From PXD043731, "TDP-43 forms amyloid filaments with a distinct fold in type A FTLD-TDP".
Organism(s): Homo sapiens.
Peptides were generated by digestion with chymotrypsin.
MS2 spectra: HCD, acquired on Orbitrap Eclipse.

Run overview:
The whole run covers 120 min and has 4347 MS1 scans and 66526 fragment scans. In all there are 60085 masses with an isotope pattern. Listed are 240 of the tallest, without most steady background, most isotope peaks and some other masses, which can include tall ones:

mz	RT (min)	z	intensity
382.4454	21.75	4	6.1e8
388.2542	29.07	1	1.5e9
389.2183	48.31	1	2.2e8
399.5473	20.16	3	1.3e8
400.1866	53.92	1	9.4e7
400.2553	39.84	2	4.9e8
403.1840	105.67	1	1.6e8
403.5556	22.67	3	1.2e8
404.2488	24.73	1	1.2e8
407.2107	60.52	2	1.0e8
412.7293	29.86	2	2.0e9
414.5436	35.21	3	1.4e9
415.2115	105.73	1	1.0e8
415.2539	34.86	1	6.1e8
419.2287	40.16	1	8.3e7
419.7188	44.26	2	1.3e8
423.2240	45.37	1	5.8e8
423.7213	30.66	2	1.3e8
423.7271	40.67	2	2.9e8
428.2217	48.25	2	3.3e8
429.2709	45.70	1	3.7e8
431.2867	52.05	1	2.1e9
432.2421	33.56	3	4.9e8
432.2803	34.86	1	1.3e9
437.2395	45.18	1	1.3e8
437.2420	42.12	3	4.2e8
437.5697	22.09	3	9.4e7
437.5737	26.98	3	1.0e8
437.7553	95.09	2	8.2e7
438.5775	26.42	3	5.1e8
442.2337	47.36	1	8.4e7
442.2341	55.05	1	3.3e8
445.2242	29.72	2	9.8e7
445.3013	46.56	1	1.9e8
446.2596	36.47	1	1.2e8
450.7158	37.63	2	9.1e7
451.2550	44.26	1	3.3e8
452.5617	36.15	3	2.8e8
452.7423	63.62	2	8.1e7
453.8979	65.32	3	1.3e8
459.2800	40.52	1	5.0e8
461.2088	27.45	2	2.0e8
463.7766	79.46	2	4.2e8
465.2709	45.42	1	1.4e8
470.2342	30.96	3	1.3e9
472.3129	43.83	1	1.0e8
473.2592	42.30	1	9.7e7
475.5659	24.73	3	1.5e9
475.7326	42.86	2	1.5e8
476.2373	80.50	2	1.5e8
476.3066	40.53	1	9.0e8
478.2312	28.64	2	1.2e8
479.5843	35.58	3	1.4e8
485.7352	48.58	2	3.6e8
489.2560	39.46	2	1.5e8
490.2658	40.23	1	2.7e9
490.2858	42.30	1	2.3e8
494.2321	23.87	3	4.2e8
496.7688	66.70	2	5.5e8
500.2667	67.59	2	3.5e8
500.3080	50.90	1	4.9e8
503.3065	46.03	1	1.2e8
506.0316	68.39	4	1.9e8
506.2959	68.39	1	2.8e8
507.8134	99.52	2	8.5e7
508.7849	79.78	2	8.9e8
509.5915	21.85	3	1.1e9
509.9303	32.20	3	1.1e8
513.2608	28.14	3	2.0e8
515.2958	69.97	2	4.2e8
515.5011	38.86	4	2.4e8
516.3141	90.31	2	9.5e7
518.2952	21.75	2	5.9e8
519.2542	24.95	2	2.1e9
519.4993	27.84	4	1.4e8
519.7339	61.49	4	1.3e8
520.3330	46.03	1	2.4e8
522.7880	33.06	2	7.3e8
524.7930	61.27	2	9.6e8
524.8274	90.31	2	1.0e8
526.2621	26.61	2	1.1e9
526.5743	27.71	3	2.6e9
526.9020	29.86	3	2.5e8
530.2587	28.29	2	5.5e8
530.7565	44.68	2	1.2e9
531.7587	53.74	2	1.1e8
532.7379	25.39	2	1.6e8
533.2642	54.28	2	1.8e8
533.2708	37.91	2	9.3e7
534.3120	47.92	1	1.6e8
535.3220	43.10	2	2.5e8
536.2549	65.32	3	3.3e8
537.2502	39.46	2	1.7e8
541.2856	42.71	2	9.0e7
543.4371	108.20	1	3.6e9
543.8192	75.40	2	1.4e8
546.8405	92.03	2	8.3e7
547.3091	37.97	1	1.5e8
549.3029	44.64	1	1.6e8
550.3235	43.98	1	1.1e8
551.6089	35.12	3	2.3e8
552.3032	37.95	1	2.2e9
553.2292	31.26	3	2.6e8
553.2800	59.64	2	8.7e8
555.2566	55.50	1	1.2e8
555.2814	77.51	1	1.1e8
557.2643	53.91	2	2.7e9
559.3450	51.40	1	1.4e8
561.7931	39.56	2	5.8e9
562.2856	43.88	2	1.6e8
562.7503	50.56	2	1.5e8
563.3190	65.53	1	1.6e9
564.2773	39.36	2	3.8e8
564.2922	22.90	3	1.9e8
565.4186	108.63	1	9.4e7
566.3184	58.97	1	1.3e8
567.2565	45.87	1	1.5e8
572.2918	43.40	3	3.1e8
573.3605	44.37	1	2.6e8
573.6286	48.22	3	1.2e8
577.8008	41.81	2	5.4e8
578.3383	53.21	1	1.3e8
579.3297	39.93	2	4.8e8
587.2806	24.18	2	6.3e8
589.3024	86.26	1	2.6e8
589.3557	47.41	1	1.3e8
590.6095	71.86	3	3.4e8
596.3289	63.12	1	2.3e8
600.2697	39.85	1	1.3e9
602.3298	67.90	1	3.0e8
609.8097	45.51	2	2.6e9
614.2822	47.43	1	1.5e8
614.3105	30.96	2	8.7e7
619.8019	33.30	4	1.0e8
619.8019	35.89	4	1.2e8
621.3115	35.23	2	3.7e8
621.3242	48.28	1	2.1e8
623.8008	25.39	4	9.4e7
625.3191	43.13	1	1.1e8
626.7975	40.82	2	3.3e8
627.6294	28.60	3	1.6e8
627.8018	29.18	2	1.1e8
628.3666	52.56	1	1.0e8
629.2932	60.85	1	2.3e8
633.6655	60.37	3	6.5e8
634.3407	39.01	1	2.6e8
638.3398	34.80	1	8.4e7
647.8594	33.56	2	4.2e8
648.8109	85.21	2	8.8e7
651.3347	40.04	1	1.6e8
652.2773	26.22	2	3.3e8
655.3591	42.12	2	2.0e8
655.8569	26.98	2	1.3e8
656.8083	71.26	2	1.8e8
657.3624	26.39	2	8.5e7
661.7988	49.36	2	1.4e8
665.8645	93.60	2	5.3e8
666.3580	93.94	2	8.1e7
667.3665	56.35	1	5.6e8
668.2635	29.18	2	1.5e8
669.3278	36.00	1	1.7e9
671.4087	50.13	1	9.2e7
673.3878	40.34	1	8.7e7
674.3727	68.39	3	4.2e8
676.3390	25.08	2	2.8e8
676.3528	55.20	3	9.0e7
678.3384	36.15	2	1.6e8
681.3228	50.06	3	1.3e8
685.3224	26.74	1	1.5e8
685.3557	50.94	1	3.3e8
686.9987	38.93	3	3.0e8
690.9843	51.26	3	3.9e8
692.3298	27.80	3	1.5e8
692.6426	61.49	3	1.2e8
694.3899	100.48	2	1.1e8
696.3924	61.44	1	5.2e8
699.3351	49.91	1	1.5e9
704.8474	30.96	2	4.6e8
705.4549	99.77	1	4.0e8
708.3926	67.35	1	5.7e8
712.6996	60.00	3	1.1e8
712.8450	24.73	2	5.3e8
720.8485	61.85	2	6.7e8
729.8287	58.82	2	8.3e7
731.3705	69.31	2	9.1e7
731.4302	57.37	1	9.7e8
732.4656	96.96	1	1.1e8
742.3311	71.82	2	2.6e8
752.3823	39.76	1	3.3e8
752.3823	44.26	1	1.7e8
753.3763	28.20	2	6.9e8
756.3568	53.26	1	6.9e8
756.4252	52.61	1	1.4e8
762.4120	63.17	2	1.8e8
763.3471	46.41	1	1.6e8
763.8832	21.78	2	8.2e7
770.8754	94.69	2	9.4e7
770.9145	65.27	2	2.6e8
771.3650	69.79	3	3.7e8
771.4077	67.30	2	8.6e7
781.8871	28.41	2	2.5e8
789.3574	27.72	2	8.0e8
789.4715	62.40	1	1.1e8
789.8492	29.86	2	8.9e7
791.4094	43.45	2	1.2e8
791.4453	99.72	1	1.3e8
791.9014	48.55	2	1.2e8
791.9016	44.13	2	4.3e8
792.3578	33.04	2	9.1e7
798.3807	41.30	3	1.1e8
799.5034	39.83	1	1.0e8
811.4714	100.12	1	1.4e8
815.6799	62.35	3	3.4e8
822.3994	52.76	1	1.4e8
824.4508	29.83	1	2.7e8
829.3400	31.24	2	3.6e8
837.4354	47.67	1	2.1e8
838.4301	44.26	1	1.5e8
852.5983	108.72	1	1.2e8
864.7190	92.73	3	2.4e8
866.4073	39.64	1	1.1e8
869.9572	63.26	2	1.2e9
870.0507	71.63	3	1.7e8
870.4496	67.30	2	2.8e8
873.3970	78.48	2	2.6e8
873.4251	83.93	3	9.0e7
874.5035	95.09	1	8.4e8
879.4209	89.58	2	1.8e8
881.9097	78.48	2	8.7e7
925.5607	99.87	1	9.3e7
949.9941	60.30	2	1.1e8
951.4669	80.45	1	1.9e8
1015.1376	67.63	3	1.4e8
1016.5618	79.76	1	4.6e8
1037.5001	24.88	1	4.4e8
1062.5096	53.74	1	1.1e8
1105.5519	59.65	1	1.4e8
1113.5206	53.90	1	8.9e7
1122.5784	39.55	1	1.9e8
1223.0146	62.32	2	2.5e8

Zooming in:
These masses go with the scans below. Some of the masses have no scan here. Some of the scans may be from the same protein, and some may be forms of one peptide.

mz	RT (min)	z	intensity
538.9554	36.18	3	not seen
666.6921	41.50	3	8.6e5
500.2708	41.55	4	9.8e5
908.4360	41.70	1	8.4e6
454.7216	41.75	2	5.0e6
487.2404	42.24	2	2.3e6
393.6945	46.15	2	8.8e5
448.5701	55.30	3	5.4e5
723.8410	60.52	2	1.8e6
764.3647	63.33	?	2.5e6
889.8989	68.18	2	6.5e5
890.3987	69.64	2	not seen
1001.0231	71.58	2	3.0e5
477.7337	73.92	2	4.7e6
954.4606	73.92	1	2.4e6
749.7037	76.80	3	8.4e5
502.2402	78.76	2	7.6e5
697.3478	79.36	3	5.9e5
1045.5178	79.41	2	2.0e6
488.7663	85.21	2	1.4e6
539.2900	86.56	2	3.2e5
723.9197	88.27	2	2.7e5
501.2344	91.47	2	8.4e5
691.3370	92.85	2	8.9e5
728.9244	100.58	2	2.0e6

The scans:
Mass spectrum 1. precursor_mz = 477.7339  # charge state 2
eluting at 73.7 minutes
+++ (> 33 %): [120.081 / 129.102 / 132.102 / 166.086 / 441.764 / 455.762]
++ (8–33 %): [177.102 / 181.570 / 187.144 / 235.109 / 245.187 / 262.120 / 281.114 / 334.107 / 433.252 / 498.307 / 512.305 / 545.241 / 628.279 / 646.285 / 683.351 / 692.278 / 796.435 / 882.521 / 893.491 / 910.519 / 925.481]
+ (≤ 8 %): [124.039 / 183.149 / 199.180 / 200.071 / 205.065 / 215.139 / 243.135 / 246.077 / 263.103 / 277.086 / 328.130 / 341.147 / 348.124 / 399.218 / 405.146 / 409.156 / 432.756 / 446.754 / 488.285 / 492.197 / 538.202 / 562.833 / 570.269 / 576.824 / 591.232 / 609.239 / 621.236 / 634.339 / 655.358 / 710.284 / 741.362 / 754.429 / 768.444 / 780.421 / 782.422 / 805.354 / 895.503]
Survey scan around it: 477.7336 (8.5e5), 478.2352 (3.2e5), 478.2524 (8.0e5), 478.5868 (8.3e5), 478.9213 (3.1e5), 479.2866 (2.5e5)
Sequence: GFGM[+15.9949]EATLL, probability 0.99
From: Vesicular glutamate transporter 1 (SLC17A7, Q9P2U7) (or a close relative)
Fragment assignments: 120.081 is F immonium; 132.102 is y1; 177.102 is a2; 245.187 is y2; 262.120 is b3; 334.107 is int(GM[+15.9949]E); 348.124 is int(M[+15.9949]EA); 405.146 is int(GM[+15.9949]EA); 409.156 is b4; 538.202 is b5; 545.241 is b6-CH4SO; 609.239 is b6; 646.285 is b7-CH4SO; 692.278 is b7-H2O; 710.284 is b7; 805.354 is b8-H2O

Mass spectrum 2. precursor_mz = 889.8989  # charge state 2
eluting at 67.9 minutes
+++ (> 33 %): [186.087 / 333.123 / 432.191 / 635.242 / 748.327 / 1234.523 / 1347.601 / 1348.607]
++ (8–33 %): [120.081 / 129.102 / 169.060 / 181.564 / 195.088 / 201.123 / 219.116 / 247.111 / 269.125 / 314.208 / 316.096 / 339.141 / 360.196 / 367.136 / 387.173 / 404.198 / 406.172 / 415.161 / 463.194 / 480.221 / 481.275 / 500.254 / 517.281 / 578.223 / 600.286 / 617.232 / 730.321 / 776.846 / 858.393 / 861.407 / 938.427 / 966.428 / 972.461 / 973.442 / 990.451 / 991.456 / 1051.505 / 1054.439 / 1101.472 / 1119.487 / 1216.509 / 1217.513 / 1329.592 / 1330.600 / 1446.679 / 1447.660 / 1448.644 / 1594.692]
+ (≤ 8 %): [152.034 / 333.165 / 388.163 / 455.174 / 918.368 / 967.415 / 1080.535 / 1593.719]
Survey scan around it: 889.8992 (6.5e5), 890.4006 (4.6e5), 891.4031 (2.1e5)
Sequence: GQM[+15.9949]VIDEELLGDGHSY, probability 0.99
From: Proteasome subunit beta type-4 (PSMB4, P28070)
Fragment assignments: 169.060 is b2-NH3; 186.087 is b2; 195.088 is int(GH); 219.116 is int(M[+15.9949]V-CO); 247.111 is int(M[+15.9949]V); 269.125 is b3-CH4SO; 316.096 is b3-NH3; 333.123 is b3; 360.196 is int(M[+15.9949]VI); 367.136 is int(GDGH); 388.163 is y3-H2O; 404.198 is a4; 406.172 is y3; 415.161 is b4-NH3; 432.191 is b4; 463.194 is y4; 481.275 is b5-CH4SO; 578.223 is y5; 617.232 is y6-H2O; 635.242 is y6; 730.321 is y7-H2O; 748.327 is y7; 861.407 is y8; 990.451 is y9; 991.456 is y9 isotope; 1101.472 is y10-H2O; 1119.487 is y10; 1216.509 is y11-H2O; 1217.513 is y11-H2O isotope; 1234.523 is y11; 1329.592 is y12-H2O; 1330.600 is y12-H2O isotope; 1347.601 is y12; 1348.607 is y12 isotope; 1446.679 is y13; 1593.719 is y14

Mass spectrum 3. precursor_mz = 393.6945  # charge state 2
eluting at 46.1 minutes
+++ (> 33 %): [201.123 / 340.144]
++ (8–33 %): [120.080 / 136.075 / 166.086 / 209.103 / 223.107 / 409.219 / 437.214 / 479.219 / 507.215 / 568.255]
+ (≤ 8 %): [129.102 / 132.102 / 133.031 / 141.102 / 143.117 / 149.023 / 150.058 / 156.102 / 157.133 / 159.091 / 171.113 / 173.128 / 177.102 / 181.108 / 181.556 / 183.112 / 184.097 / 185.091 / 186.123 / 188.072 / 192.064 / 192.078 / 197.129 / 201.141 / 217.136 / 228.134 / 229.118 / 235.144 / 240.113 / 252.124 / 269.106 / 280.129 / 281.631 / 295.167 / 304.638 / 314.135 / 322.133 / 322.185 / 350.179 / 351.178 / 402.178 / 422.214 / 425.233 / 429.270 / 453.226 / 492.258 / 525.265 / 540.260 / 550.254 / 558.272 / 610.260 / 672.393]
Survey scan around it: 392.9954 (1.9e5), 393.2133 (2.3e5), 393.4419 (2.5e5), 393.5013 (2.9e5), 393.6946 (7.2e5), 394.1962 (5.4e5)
Sequence: none found

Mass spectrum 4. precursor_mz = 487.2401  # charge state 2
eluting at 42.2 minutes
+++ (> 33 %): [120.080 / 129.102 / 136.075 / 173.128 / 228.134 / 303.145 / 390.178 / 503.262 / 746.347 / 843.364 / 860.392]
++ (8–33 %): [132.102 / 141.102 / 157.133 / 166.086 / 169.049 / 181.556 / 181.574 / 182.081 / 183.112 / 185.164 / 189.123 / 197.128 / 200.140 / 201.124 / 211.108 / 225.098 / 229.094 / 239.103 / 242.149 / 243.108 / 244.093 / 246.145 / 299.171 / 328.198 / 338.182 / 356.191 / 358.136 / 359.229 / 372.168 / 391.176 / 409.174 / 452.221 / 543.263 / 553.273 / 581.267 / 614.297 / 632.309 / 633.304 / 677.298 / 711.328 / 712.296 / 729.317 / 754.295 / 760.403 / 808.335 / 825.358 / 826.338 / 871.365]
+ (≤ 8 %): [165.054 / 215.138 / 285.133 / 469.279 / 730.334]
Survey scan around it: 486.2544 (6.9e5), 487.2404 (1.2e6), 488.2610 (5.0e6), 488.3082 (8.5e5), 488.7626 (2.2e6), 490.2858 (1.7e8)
Sequence: INNELSHF, probability 0.99
From: Protein S100-B (S100B, P04271)
Fragment assignments: 120.080 is F immonium; 166.086 is y1; 173.128 is int(LS-CO); 183.112 is int(LS-H2O); 200.140 is a2; 201.124 is int(LS); 211.108 is b2-NH3; 225.098 is int(SH); 228.134 is b2; 229.094 is int(NN); 244.093 is int(NE); 285.133 is y2-H2O; 303.145 is y2; 338.182 is int(LSH); 358.136 is int(NNE); 372.168 is y3-H2O; 390.178 is y3; 503.262 is y4; 614.297 is y5-H2O; 632.309 is y5; 729.317 is y6-NH3; 746.347 is y6; 843.364 is y7-NH3; 860.392 is y7

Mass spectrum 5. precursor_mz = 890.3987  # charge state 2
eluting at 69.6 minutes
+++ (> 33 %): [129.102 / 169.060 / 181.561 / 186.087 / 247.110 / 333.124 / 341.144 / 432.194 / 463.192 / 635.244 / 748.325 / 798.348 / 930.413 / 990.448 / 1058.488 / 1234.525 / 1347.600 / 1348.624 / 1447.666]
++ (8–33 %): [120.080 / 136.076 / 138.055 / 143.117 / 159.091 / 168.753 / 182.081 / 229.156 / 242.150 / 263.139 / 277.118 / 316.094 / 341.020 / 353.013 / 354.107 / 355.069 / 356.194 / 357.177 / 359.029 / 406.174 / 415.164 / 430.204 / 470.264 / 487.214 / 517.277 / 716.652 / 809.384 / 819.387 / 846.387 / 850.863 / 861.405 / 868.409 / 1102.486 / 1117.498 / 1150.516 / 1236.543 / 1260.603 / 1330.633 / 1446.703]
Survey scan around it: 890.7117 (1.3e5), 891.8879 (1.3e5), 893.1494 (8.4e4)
Sequence: GQM[+15.9949]VIDEELLGDGHSY selected as M+1, probability 0.99
From: Proteasome subunit beta type-4 (PSMB4, P28070)
Fragment assignments: 136.076 is Y immonium; 169.060 is b2-NH3; 182.081 is y1; 186.087 is b2; 316.094 is b3-NH3; 333.124 is b3; 406.174 is y3; 415.164 is b4-NH3; 432.194 is b4; 463.192 is y4; 635.244 is y6; 748.325 is y7; 861.405 is y8; 990.448 is y9; 1234.525 is y11; 1347.600 is y12; 1446.703 is y13

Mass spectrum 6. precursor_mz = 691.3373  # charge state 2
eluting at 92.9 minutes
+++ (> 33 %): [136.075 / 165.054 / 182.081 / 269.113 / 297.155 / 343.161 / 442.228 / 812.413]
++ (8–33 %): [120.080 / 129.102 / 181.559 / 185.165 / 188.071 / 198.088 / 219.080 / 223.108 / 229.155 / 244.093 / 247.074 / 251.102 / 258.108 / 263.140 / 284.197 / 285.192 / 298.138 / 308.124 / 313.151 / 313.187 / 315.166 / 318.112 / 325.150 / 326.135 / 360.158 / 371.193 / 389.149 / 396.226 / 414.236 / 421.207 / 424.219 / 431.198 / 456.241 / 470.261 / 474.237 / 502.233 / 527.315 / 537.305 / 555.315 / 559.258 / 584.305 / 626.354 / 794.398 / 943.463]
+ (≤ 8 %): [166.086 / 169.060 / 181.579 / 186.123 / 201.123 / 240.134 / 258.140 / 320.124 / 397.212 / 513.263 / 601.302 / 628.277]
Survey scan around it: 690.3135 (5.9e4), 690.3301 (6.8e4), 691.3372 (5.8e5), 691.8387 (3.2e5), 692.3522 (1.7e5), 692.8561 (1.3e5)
Sequence: EGGVVIAADMLGSY, probability 0.99
From: Proteasome subunit beta type-4 (PSMB4, P28070)
Fragment assignments: 136.075 is Y immonium; 169.060 is b2-H2O; 182.081 is y1; 219.080 is int(DM-CO); 244.093 is b3; 247.074 is int(DM); 251.102 is y2-H2O; 258.108 is int(AAD); 269.113 is y2; 284.197 is int(VIA); 308.124 is y3-H2O; 313.187 is int(GGVV); 315.166 is a4; 318.112 is int(ADM); 325.150 is b4-H2O; 326.135 is y3; 343.161 is b4; 360.158 is int(DML); 371.193 is int(IAAD); 389.149 is int(AADM); 414.236 is a5; 421.207 is y4-H2O; 424.219 is b5-H2O; 431.198 is int(ADML); 442.228 is b5; 537.305 is b6-H2O; 555.315 is b6; 626.354 is b7; 794.398 is b9-H2O; 812.413 is b9; 943.463 is b10

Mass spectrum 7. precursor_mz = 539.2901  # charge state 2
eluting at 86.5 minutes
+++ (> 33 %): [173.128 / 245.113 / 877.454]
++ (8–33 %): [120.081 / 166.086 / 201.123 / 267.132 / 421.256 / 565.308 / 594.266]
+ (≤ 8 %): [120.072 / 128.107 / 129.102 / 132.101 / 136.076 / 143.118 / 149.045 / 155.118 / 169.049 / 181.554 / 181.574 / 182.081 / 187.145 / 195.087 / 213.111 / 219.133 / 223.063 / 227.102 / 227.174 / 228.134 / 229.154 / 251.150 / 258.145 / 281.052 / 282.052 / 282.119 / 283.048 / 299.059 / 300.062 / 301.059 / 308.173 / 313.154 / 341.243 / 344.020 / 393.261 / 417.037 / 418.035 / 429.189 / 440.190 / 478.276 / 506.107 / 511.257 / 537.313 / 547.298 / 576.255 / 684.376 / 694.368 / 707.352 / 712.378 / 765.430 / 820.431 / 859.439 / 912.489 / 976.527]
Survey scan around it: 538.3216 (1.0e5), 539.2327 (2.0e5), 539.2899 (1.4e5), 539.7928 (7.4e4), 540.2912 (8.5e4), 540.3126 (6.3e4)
Sequence: TVGLIHGSFF, probability 0.99
From: Vesicular glutamate transporter 1 (SLC17A7, Q9P2U7) (or a close relative)
Fragment assignments: 120.081 is F immonium; 166.086 is y1; 173.128 is a2; 195.087 is int(HG); 201.123 is b2; 227.174 is int(LI); 251.150 is int(IH); 258.145 is b3; 282.119 is int(HGS); 308.173 is int(IHG); 313.154 is y2; 421.256 is int(GLIH); 429.189 is int(HGSF); 576.255 is y5-H2O; 594.266 is y5; 707.352 is y6; 765.430 is b8; 820.431 is y7; 859.439 is y8-H2O; 877.454 is y8; 912.489 is b9; 976.527 is y9

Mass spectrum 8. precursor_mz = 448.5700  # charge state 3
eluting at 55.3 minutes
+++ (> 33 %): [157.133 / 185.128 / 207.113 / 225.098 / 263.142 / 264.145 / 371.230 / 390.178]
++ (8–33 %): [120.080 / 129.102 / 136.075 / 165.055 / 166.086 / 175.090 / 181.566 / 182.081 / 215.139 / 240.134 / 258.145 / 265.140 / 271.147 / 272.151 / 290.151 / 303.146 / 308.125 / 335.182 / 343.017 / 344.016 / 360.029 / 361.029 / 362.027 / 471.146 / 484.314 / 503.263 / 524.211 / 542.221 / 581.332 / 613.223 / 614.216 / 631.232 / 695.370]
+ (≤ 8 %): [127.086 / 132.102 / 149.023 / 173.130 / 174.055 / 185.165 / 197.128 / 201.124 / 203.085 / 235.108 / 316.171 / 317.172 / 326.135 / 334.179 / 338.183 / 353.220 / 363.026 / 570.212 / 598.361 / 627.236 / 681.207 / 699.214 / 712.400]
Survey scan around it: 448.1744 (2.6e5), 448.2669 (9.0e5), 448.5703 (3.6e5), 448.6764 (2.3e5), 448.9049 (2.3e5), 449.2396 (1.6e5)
Against scan 4, this peptide measures about 370.22 Da heavier. Recurring here: scan 4's y1, y2, y3 and y4. Moved by the same mass: scan 4's b2 to 598.361 (b5 here).
Sequence: KELINNELSHF, probability 0.99
From: Protein S100-B (S100B, P04271)
Fragment assignments: 120.080 is F immonium; 166.086 is y1; 240.134 is b2-H2O; 258.145 is b2; 303.146 is y2; 338.183 is int(LSH); 353.220 is b3-H2O; 371.230 is b3; 390.178 is y3; 484.314 is b4; 503.263 is y4; 581.332 is b5-NH3; 598.361 is b5; 695.370 is b6-NH3; 712.400 is b6

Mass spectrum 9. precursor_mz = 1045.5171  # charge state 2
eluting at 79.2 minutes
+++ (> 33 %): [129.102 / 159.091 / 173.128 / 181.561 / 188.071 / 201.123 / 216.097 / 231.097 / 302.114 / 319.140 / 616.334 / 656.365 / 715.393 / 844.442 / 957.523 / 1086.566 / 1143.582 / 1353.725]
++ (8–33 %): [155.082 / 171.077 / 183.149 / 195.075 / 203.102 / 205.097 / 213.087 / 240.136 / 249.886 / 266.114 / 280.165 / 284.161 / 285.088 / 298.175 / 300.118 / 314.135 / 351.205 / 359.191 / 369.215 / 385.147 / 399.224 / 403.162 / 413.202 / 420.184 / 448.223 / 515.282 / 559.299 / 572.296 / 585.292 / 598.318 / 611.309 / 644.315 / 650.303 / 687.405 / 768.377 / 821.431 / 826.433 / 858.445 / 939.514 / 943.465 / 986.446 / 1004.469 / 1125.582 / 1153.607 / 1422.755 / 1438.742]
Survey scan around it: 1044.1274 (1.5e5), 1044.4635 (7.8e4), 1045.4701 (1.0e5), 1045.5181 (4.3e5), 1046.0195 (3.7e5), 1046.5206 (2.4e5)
Sequence: TVTEKGVEIEGPLSTETNW, probability 0.99
From: Proteasome subunit beta type-4 (PSMB4, P28070)
Fragment assignments: 155.082 is int(GP); 159.091 is W immonium; 173.128 is a2; 201.123 is b2; 203.102 is int(TE-CO); 205.097 is y1; 213.087 is int(TE-H2O); 216.097 is int(TN); 231.097 is int(TE); 280.165 is int(PLS-H2O); 284.161 is b3-H2O; 298.175 is int(PLS); 302.114 is y2-NH3; 319.140 is y2; 359.191 is int(TEK); 399.224 is int(GVEI); 403.162 is y3-NH3; 413.202 is b4-H2O; 420.184 is y3; 559.299 is b5; 572.296 is b11++; 598.318 is b6-H2O; 616.334 is b6; 687.405 is a7; 715.393 is b7; 826.433 is b8-H2O; 844.442 is b8; 939.514 is b9-H2O; 943.465 is b18++; 957.523 is b9; 986.446 is y9-H2O; 1004.469 is y9; 1086.566 is b10; 1125.582 is b11-H2O; 1143.582 is b11; 1353.725 is b13; 1422.755 is b14-H2O

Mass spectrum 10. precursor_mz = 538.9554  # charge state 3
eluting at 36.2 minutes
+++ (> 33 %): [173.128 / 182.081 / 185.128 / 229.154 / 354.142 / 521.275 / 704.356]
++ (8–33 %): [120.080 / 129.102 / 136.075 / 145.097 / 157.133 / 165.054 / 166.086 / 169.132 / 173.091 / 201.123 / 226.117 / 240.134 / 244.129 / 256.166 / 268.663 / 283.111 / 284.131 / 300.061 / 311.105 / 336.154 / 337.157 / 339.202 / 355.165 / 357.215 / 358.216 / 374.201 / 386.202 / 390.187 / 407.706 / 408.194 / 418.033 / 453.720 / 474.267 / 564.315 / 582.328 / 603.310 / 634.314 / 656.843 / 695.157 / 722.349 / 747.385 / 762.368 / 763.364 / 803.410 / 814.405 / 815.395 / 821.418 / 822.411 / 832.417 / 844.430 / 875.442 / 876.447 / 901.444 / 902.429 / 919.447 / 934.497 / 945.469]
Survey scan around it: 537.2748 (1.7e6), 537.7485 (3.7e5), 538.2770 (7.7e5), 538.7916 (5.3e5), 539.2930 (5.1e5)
Sequence: EKQPVLSQTEARDL selected as M+1, probability 0.99
From: Proteasome subunit beta type-4 (PSMB4, P28070)
Fragment assignments: 240.134 is b2-H2O; 339.202 is b6-H2O++; 386.202 is b3; 407.706 is y7-H2O++; 408.194 is y7-NH3++; 474.267 is y4; 564.315 is b5-H2O; 582.328 is b5; 603.310 is y5; 704.356 is y6; 814.405 is y7-H2O; 815.395 is y7-NH3; 832.417 is y7; 901.444 is y8-H2O; 902.429 is y8-NH3; 919.447 is y8

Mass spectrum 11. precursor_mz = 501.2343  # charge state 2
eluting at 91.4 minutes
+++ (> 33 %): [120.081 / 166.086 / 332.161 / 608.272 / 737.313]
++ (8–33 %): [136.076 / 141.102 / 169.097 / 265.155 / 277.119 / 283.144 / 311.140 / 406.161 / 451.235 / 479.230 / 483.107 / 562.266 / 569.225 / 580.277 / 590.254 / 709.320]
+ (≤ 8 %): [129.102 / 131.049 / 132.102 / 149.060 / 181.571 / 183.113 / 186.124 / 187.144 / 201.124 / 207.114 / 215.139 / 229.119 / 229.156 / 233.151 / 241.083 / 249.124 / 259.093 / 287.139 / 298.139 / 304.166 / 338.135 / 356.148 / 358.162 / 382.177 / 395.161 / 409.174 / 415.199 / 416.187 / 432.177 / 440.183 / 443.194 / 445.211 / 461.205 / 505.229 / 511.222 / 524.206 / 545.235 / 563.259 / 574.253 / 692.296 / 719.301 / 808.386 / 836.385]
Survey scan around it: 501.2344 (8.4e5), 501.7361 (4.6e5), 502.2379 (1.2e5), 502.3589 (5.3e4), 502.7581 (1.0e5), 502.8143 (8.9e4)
Sequence: PAYFEEVF, probability 0.99
From: Vesicular glutamate transporter 1 (SLC17A7, Q9P2U7) (or a close relative)
Fragment assignments: 120.081 is F immonium; 136.076 is Y immonium; 141.102 is a2; 166.086 is y1; 169.097 is b2; 201.124 is int(EV-CO); 229.119 is int(EV); 241.083 is int(EE-H2O); 249.124 is int(FE-CO); 259.093 is int(EE); 265.155 is y2; 277.119 is int(FE); 283.144 is int(YF-CO); 304.166 is a3; 311.140 is int(YF); 332.161 is b3; 358.162 is int(EEV); 382.177 is int(AYF); 406.161 is int(FEE); 440.183 is int(YFE); 451.235 is a4; 479.230 is b4; 505.229 is y4-H2O; 511.222 is int(AYFE); 569.225 is int(YFEE); 580.277 is a5; 608.272 is b5; 709.320 is a6; 719.301 is b6-H2O; 737.313 is b6; 808.386 is a7; 836.385 is b7

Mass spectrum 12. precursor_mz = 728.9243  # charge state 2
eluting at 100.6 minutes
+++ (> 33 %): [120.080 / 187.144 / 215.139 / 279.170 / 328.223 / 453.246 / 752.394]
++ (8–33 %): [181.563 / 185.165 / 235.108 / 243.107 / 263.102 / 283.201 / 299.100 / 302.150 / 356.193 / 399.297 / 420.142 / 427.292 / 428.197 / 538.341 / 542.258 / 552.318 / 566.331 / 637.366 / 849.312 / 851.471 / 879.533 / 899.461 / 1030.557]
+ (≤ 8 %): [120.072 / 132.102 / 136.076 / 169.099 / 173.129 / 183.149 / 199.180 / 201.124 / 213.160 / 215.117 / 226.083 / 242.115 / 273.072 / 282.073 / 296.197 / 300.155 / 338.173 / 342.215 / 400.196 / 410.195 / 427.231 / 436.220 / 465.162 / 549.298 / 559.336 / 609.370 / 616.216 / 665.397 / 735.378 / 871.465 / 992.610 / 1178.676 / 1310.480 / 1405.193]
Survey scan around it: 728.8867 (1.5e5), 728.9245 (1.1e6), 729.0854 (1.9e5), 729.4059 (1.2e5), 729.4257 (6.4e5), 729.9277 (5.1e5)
Sequence: TIIVPIGGQIADFL, probability 0.99
From: Vesicular glutamate transporter 1 (SLC17A7, Q9P2U7) (or a close relative)
Fragment assignments: 120.080 is F immonium; 132.102 is y1; 185.165 is int(IV-CO); 187.144 is a2; 213.160 is int(IV); 215.139 is b2; 235.108 is int(DF-CO); 243.107 is int(GGQ); 263.102 is int(DF); 279.170 is y2; 300.155 is int(IAD); 328.223 is b3; 356.193 is int(IGGQ); 399.297 is a4; 427.292 is b4; 453.246 is int(PIGGQ); 566.331 is int(PIGGQI); 879.533 is b9; 992.610 is b10; 1030.557 is y10; 1178.676 is b12

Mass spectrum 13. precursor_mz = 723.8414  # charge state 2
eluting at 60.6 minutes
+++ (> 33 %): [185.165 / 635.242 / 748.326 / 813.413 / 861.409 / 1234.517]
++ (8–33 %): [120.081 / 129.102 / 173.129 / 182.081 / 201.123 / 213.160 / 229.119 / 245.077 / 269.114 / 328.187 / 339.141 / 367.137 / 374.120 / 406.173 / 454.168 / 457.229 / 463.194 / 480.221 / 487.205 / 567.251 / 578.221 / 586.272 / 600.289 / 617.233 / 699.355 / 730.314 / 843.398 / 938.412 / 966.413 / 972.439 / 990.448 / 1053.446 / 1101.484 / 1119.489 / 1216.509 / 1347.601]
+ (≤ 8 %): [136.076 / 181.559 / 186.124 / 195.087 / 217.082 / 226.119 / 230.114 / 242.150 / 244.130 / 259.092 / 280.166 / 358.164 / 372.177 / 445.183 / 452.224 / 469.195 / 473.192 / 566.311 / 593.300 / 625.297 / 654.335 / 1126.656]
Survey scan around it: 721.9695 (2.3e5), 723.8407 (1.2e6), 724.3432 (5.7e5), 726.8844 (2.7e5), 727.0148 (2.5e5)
Relative to scan 2, this peptide measures about 332.12 Da lighter. The peaks in common include that scan's y5, y6, y7, y8, y9, y10, y11 and y12.
Sequence: VIDEELLGDGHSY, probability 0.99
From: Proteasome subunit beta type-4 (PSMB4, P28070)
Fragment assignments: 136.076 is Y immonium; 182.081 is y1; 185.165 is a2; 195.087 is int(GH); 201.123 is int(ID-CO); 213.160 is b2; 217.082 is int(DE-CO); 229.119 is int(ID); 245.077 is int(DE); 259.092 is int(EE); 269.114 is y2; 328.187 is b3; 358.164 is int(IDE); 367.137 is int(GDGH); 372.177 is int(EEL); 374.120 is int(DEE); 406.173 is y3; 445.183 is y4-H2O; 457.229 is b4; 463.194 is y4; 487.205 is int(IDEE); 578.221 is y5; 586.272 is b5; 617.233 is y6-H2O; 635.242 is y6; 699.355 is b6; 730.314 is y7-H2O; 748.326 is y7; 843.398 is y8-H2O; 861.409 is y8; 972.439 is y9-H2O; 990.448 is y9; 1101.484 is y10-H2O; 1119.489 is y10; 1216.509 is y11-H2O; 1234.517 is y11; 1347.601 is y12

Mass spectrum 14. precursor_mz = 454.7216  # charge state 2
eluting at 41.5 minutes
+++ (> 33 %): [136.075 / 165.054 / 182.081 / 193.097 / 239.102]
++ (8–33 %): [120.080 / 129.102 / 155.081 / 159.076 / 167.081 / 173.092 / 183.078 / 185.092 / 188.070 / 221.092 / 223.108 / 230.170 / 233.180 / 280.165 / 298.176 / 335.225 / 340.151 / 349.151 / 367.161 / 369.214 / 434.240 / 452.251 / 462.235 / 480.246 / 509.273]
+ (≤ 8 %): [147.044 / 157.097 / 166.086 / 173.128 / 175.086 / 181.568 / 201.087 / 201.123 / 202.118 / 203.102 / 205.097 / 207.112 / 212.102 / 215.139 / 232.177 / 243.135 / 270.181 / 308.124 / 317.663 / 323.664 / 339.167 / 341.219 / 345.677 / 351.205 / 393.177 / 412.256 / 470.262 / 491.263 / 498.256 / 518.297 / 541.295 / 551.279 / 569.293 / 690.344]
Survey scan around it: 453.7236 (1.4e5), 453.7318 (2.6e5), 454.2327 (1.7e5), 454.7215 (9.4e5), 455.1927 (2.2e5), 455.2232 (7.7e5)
Sequence: EAPSLATGY, probability 0.99
From: Proteasome subunit beta type-4 (PSMB4, P28070)
Fragment assignments: 136.075 is Y immonium; 173.092 is a2; 182.081 is y1; 183.078 is b2-H2O; 201.087 is b2; 221.092 is y2-H2O; 239.102 is y2; 280.165 is int(PSL-H2O); 298.176 is int(PSL); 340.151 is y3; 367.161 is b4-H2O; 369.214 is int(APSL); 393.177 is y4-H2O; 470.262 is a5; 480.246 is b5-H2O; 498.256 is b5; 541.295 is a6; 551.279 is b6-H2O; 569.293 is b6; 690.344 is y7-H2O

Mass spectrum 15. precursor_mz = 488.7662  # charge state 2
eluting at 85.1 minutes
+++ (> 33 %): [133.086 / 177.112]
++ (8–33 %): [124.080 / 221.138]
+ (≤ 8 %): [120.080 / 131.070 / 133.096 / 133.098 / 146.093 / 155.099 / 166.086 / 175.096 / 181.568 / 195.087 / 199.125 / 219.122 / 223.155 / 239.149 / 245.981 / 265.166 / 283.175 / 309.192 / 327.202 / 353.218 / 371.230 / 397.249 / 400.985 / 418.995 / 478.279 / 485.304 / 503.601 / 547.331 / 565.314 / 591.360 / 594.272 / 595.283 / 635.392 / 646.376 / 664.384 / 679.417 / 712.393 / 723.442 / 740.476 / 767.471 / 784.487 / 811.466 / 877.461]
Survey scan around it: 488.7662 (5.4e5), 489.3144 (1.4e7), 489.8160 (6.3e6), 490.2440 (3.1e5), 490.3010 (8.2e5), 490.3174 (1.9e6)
Compared with scan 7, the neutral mass is about 101.05 Da lighter. Shared peaks include that scan's y1, y5 and y8. Shifted by that mass: that scan's b8 to 664.384 (b7 here).
Sequence: VGLIHGSFF, probability 0.55; something unlisted, probability 0.45
From: Vesicular glutamate transporter 1 (SLC17A7, Q9P2U7) (or a close relative), if the peptide is right
Fragment assignments: 120.080 is F immonium; 166.086 is y1; 594.272 is y5; 646.376 is b7-H2O; 664.384 is b7; 877.461 is y8

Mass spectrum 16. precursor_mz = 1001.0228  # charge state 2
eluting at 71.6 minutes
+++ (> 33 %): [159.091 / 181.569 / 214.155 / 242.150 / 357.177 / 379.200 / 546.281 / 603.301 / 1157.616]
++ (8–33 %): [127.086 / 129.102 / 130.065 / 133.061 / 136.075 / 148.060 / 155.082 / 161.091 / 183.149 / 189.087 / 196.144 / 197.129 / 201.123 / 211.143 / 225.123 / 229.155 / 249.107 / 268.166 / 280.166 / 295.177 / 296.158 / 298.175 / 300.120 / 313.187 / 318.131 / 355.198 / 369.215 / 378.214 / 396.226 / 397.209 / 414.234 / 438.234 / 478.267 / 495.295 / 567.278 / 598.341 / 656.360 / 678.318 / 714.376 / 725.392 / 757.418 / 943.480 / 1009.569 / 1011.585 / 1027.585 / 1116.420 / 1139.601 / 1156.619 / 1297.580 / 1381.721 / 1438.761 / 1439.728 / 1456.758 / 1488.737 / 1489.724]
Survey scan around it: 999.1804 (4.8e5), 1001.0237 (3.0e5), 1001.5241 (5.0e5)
Sequence: QIATVTEKGVEIEGPLSTE, probability 0.99
From: Proteasome subunit beta type-4 (PSMB4, P28070)
Fragment assignments: 127.086 is int(GP-CO); 148.060 is y1; 155.082 is int(GP); 161.091 is int(ST-CO); 183.149 is int(PL-CO); 189.087 is int(ST); 201.123 is int(TV); 211.143 is int(PL); 214.155 is a2; 225.123 is b2-NH3; 242.150 is b2; 249.107 is y2; 268.166 is int(GPL); 280.166 is int(PLS-H2O); 295.177 is b3-H2O; 296.158 is b3-NH3; 298.175 is int(PLS); 313.187 is b3; 318.131 is y3-H2O; 355.198 is int(GPLS); 396.226 is b4-H2O; 397.209 is b4-NH3; 414.234 is b4; 495.295 is b5-H2O; 546.281 is y5; 603.301 is y6; 725.392 is b7-H2O; 1009.569 is b10-H2O; 1027.585 is b10; 1139.601 is b11-NH3; 1156.619 is b11; 1381.721 is b13-NH3; 1438.761 is b14-NH3; 1488.737 is y14

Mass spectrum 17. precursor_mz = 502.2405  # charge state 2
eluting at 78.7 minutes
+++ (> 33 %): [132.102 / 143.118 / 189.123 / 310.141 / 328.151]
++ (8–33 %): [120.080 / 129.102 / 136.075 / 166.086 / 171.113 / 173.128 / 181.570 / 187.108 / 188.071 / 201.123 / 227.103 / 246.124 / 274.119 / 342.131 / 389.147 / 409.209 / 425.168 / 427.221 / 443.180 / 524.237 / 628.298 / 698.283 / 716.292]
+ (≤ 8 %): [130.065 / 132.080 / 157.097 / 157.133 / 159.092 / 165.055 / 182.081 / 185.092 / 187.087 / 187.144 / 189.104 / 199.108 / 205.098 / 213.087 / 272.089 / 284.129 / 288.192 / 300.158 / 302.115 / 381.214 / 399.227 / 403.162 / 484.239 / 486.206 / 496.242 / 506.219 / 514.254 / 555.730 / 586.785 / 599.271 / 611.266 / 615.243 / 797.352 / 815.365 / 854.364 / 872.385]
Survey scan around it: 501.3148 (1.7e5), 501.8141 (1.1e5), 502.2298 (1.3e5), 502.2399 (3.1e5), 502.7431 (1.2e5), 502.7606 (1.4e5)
Sequence: SWDPETVGL, probability 0.99
From: Vesicular glutamate transporter 1 (SLC17A7, Q9P2U7)
Fragment assignments: 132.102 is y1; 159.092 is W immonium; 171.113 is y2-H2O; 189.123 is y2; 246.124 is a2; 274.119 is b2; 288.192 is y3; 310.141 is int(PET-H2O); 328.151 is int(PET); 342.131 is int(DPE); 389.147 is b3; 427.221 is int(PETV); 443.180 is int(DPET); 484.239 is int(PETVG); 486.206 is b4; 615.243 is b5; 698.283 is b6-H2O; 716.292 is b6; 797.352 is b7-H2O; 815.365 is b7; 854.364 is b8-H2O; 872.385 is b8

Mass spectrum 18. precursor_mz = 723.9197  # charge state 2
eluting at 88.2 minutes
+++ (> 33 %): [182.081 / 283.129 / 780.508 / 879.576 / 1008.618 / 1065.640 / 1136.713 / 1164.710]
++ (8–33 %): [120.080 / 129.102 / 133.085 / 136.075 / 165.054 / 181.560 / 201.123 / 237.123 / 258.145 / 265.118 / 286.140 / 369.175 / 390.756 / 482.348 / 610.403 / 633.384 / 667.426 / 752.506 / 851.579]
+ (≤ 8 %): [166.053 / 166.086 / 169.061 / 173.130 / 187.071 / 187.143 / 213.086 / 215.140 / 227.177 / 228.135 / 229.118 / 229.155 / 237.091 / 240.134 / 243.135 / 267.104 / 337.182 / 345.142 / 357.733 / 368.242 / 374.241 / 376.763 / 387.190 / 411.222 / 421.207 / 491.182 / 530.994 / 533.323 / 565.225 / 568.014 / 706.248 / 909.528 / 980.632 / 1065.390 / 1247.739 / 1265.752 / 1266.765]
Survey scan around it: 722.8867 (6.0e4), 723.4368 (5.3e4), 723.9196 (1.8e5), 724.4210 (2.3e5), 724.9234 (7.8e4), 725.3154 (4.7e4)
Sequence: VRILQGLVEGVTY, probability 0.99
From: Vesicular glutamate transporter 1 (SLC17A7, Q9P2U7) (or a close relative)
Fragment assignments: 136.075 is Y immonium; 169.061 is int(EG-H2O); 173.130 is int(VT-CO); 182.081 is y1; 187.071 is int(EG); 201.123 is int(VT); 227.177 is int(IL); 229.118 is int(VE); 240.134 is int(GVT-H2O); 258.145 is int(GVT); 265.118 is y2-H2O; 283.129 is y2; 286.140 is int(VEG); 387.190 is int(EGVT); 390.756 is b7++; 421.207 is y4-H2O; 482.348 is b4; 533.323 is b10++; 610.403 is b5; 633.384 is b12++; 667.426 is b6; 780.508 is b7; 851.579 is a8; 879.576 is b8; 1008.618 is b9; 1065.640 is b10; 1136.713 is a11; 1164.710 is b11; 1247.739 is b12-H2O; 1265.752 is b12; 1266.765 is b12 isotope

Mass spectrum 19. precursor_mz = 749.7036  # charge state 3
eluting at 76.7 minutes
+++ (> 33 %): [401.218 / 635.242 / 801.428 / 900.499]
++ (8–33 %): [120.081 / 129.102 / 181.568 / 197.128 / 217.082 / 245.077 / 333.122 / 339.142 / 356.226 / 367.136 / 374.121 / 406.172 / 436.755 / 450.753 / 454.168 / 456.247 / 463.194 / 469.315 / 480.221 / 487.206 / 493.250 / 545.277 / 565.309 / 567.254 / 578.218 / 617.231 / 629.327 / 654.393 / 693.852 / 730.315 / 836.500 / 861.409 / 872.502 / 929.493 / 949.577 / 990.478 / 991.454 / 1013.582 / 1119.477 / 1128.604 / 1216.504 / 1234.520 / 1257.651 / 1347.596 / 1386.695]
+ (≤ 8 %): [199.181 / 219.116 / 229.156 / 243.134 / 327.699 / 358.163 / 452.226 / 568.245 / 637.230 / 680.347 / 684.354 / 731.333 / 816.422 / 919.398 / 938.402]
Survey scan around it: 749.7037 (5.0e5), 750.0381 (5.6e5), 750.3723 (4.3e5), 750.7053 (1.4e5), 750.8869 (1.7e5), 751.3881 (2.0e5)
Relative to scan 2, the neutral mass is about 468.31 Da heavier. Shared peaks include scan 2's y3, y4, y5, y6, y8, y11 and y12. Moved by the same mass: that scan's b2 to 654.393 (b6 here), b3 to 801.428 (b7 here), b4 to 900.499 (b8 here).
Sequence: KQVLGQM[+15.9949]VIDEELLGDGHSY, probability 0.99
From: Proteasome subunit beta type-4 (PSMB4, P28070)
Fragment assignments: 120.081 is b2-H2O++; 217.082 is int(DE-CO); 243.134 is int(EL); 245.077 is int(DE); 327.699 is b6++; 333.122 is int(GQM[+15.9949]); 356.226 is b3; 358.163 is int(IDE); 367.136 is int(GDGH); 374.121 is int(DEE); 401.218 is b7++; 406.172 is y3; 450.753 is b8++; 463.194 is y4; 469.315 is b4; 487.206 is int(IDEE); 578.218 is y5; 617.231 is y6-H2O; 629.327 is b11++; 635.242 is y6; 654.393 is b6; 693.852 is b12++; 730.315 is y7-H2O; 801.428 is b7; 836.500 is b8-CH4SO; 861.409 is y8; 872.502 is a8; 900.499 is b8; 949.577 is b9-CH4SO; 1013.582 is b9; 1128.604 is b10; 1216.504 is y11-H2O; 1234.520 is y11; 1257.651 is b11; 1347.596 is y12; 1386.695 is b12

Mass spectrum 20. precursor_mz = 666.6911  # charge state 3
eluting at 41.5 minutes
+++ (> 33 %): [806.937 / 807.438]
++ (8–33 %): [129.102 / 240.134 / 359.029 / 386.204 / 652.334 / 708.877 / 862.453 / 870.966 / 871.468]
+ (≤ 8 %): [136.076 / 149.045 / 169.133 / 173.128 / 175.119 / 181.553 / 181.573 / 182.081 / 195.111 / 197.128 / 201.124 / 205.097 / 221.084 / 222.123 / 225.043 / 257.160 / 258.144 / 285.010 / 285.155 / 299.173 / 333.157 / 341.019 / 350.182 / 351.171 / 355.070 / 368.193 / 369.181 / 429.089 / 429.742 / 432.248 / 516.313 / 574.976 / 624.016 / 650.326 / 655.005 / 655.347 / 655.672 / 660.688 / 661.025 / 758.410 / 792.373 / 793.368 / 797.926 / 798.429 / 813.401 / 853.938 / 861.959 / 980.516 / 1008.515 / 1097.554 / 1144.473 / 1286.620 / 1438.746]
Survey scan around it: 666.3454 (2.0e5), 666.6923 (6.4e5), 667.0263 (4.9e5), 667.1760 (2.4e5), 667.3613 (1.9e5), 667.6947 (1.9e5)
Sequence: EKQPVLSQTEARDLVER, probability 0.99
From: Proteasome subunit beta type-4 (PSMB4, P28070)
Fragment assignments: 169.133 is int(PV-CO); 173.128 is int(LS-CO); 175.119 is y1; 197.128 is int(PV); 201.124 is int(LS); 240.134 is b2-H2O; 257.160 is int(KQ); 258.144 is b2; 368.193 is b3-H2O; 369.181 is b3-NH3; 386.204 is b3; 429.742 is y7++; 516.313 is y4; 652.334 is y11++; 660.688 is precursor-H2O+++; 661.025 is precursor-H2O+++ isotope; 708.877 is y12++; 758.410 is y13++; 797.926 is y14-H2O++; 798.429 is b14++; 806.937 is y14++; 807.438 is y14++ isotope; 861.959 is y15-H2O++; 862.453 is y15-NH3++; 870.966 is y15++; 871.468 is y15++ isotope

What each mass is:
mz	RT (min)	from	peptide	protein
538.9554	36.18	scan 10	EKQPVLSQTEARDL selected as M+1	PSMB4
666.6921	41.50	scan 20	EKQPVLSQTEARDLVER	PSMB4
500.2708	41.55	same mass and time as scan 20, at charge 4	EKQPVLSQTEARDLVER	PSMB4
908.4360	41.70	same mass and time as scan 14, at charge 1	EAPSLATGY	PSMB4
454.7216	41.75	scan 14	EAPSLATGY	PSMB4
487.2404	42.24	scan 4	INNELSHF	S100B
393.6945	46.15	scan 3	unknown	-
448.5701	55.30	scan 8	KELINNELSHF	S100B
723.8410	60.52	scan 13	VIDEELLGDGHSY	PSMB4
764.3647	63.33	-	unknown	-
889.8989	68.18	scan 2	GQM[+15.9949]VIDEELLGDGHSY	PSMB4
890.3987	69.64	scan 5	GQM[+15.9949]VIDEELLGDGHSY selected as M+1	PSMB4
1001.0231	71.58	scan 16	QIATVTEKGVEIEGPLSTE	PSMB4
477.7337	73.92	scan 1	GFGM[+15.9949]EATLL	SLC17A7 (or a close relative)
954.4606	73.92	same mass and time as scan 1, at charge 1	GFGM[+15.9949]EATLL	SLC17A7 (or a close relative)
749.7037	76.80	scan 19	KQVLGQM[+15.9949]VIDEELLGDGHSY	PSMB4
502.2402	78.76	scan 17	SWDPETVGL	SLC17A7
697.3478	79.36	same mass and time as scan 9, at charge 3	TVTEKGVEIEGPLSTETNW	PSMB4
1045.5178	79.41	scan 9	TVTEKGVEIEGPLSTETNW	PSMB4
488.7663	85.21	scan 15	VGLIHGSFF (uncertain)	SLC17A7 (or a close relative), if the peptide is right
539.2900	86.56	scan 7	TVGLIHGSFF	SLC17A7 (or a close relative)
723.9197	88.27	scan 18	VRILQGLVEGVTY	SLC17A7 (or a close relative)
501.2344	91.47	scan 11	PAYFEEVF	SLC17A7 (or a close relative)
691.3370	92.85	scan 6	EGGVVIAADMLGSY	PSMB4
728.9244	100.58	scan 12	TIIVPIGGQIADFL	SLC17A7 (or a close relative)

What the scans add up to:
- Scans 1, 7, 11, 12, 17 and 18: 6 peptides of Vesicular glutamate transporter 1 (SLC17A7, Q9P2U7). These scans cover residues 110-124, 175-187, 326-333, 352-365 and 384-392 of its 560 residues. 5 of the peptides could also come from a close relative. Scan 15 may belong here too.
- Scans 2, 5, 6, 9, 10, 13, 14, 16, 19 and 20: 9 peptides of Proteasome subunit beta type-4 (PSMB4, P28070). These scans cover residues 62-75, 109-128, 178-186, 200-216 and 233-254 of its 264 residues.
- Scans 4 and 8: 2 peptides of Protein S100-B (S100B, P04271). These scans cover residues 34-44 of its 92 residues.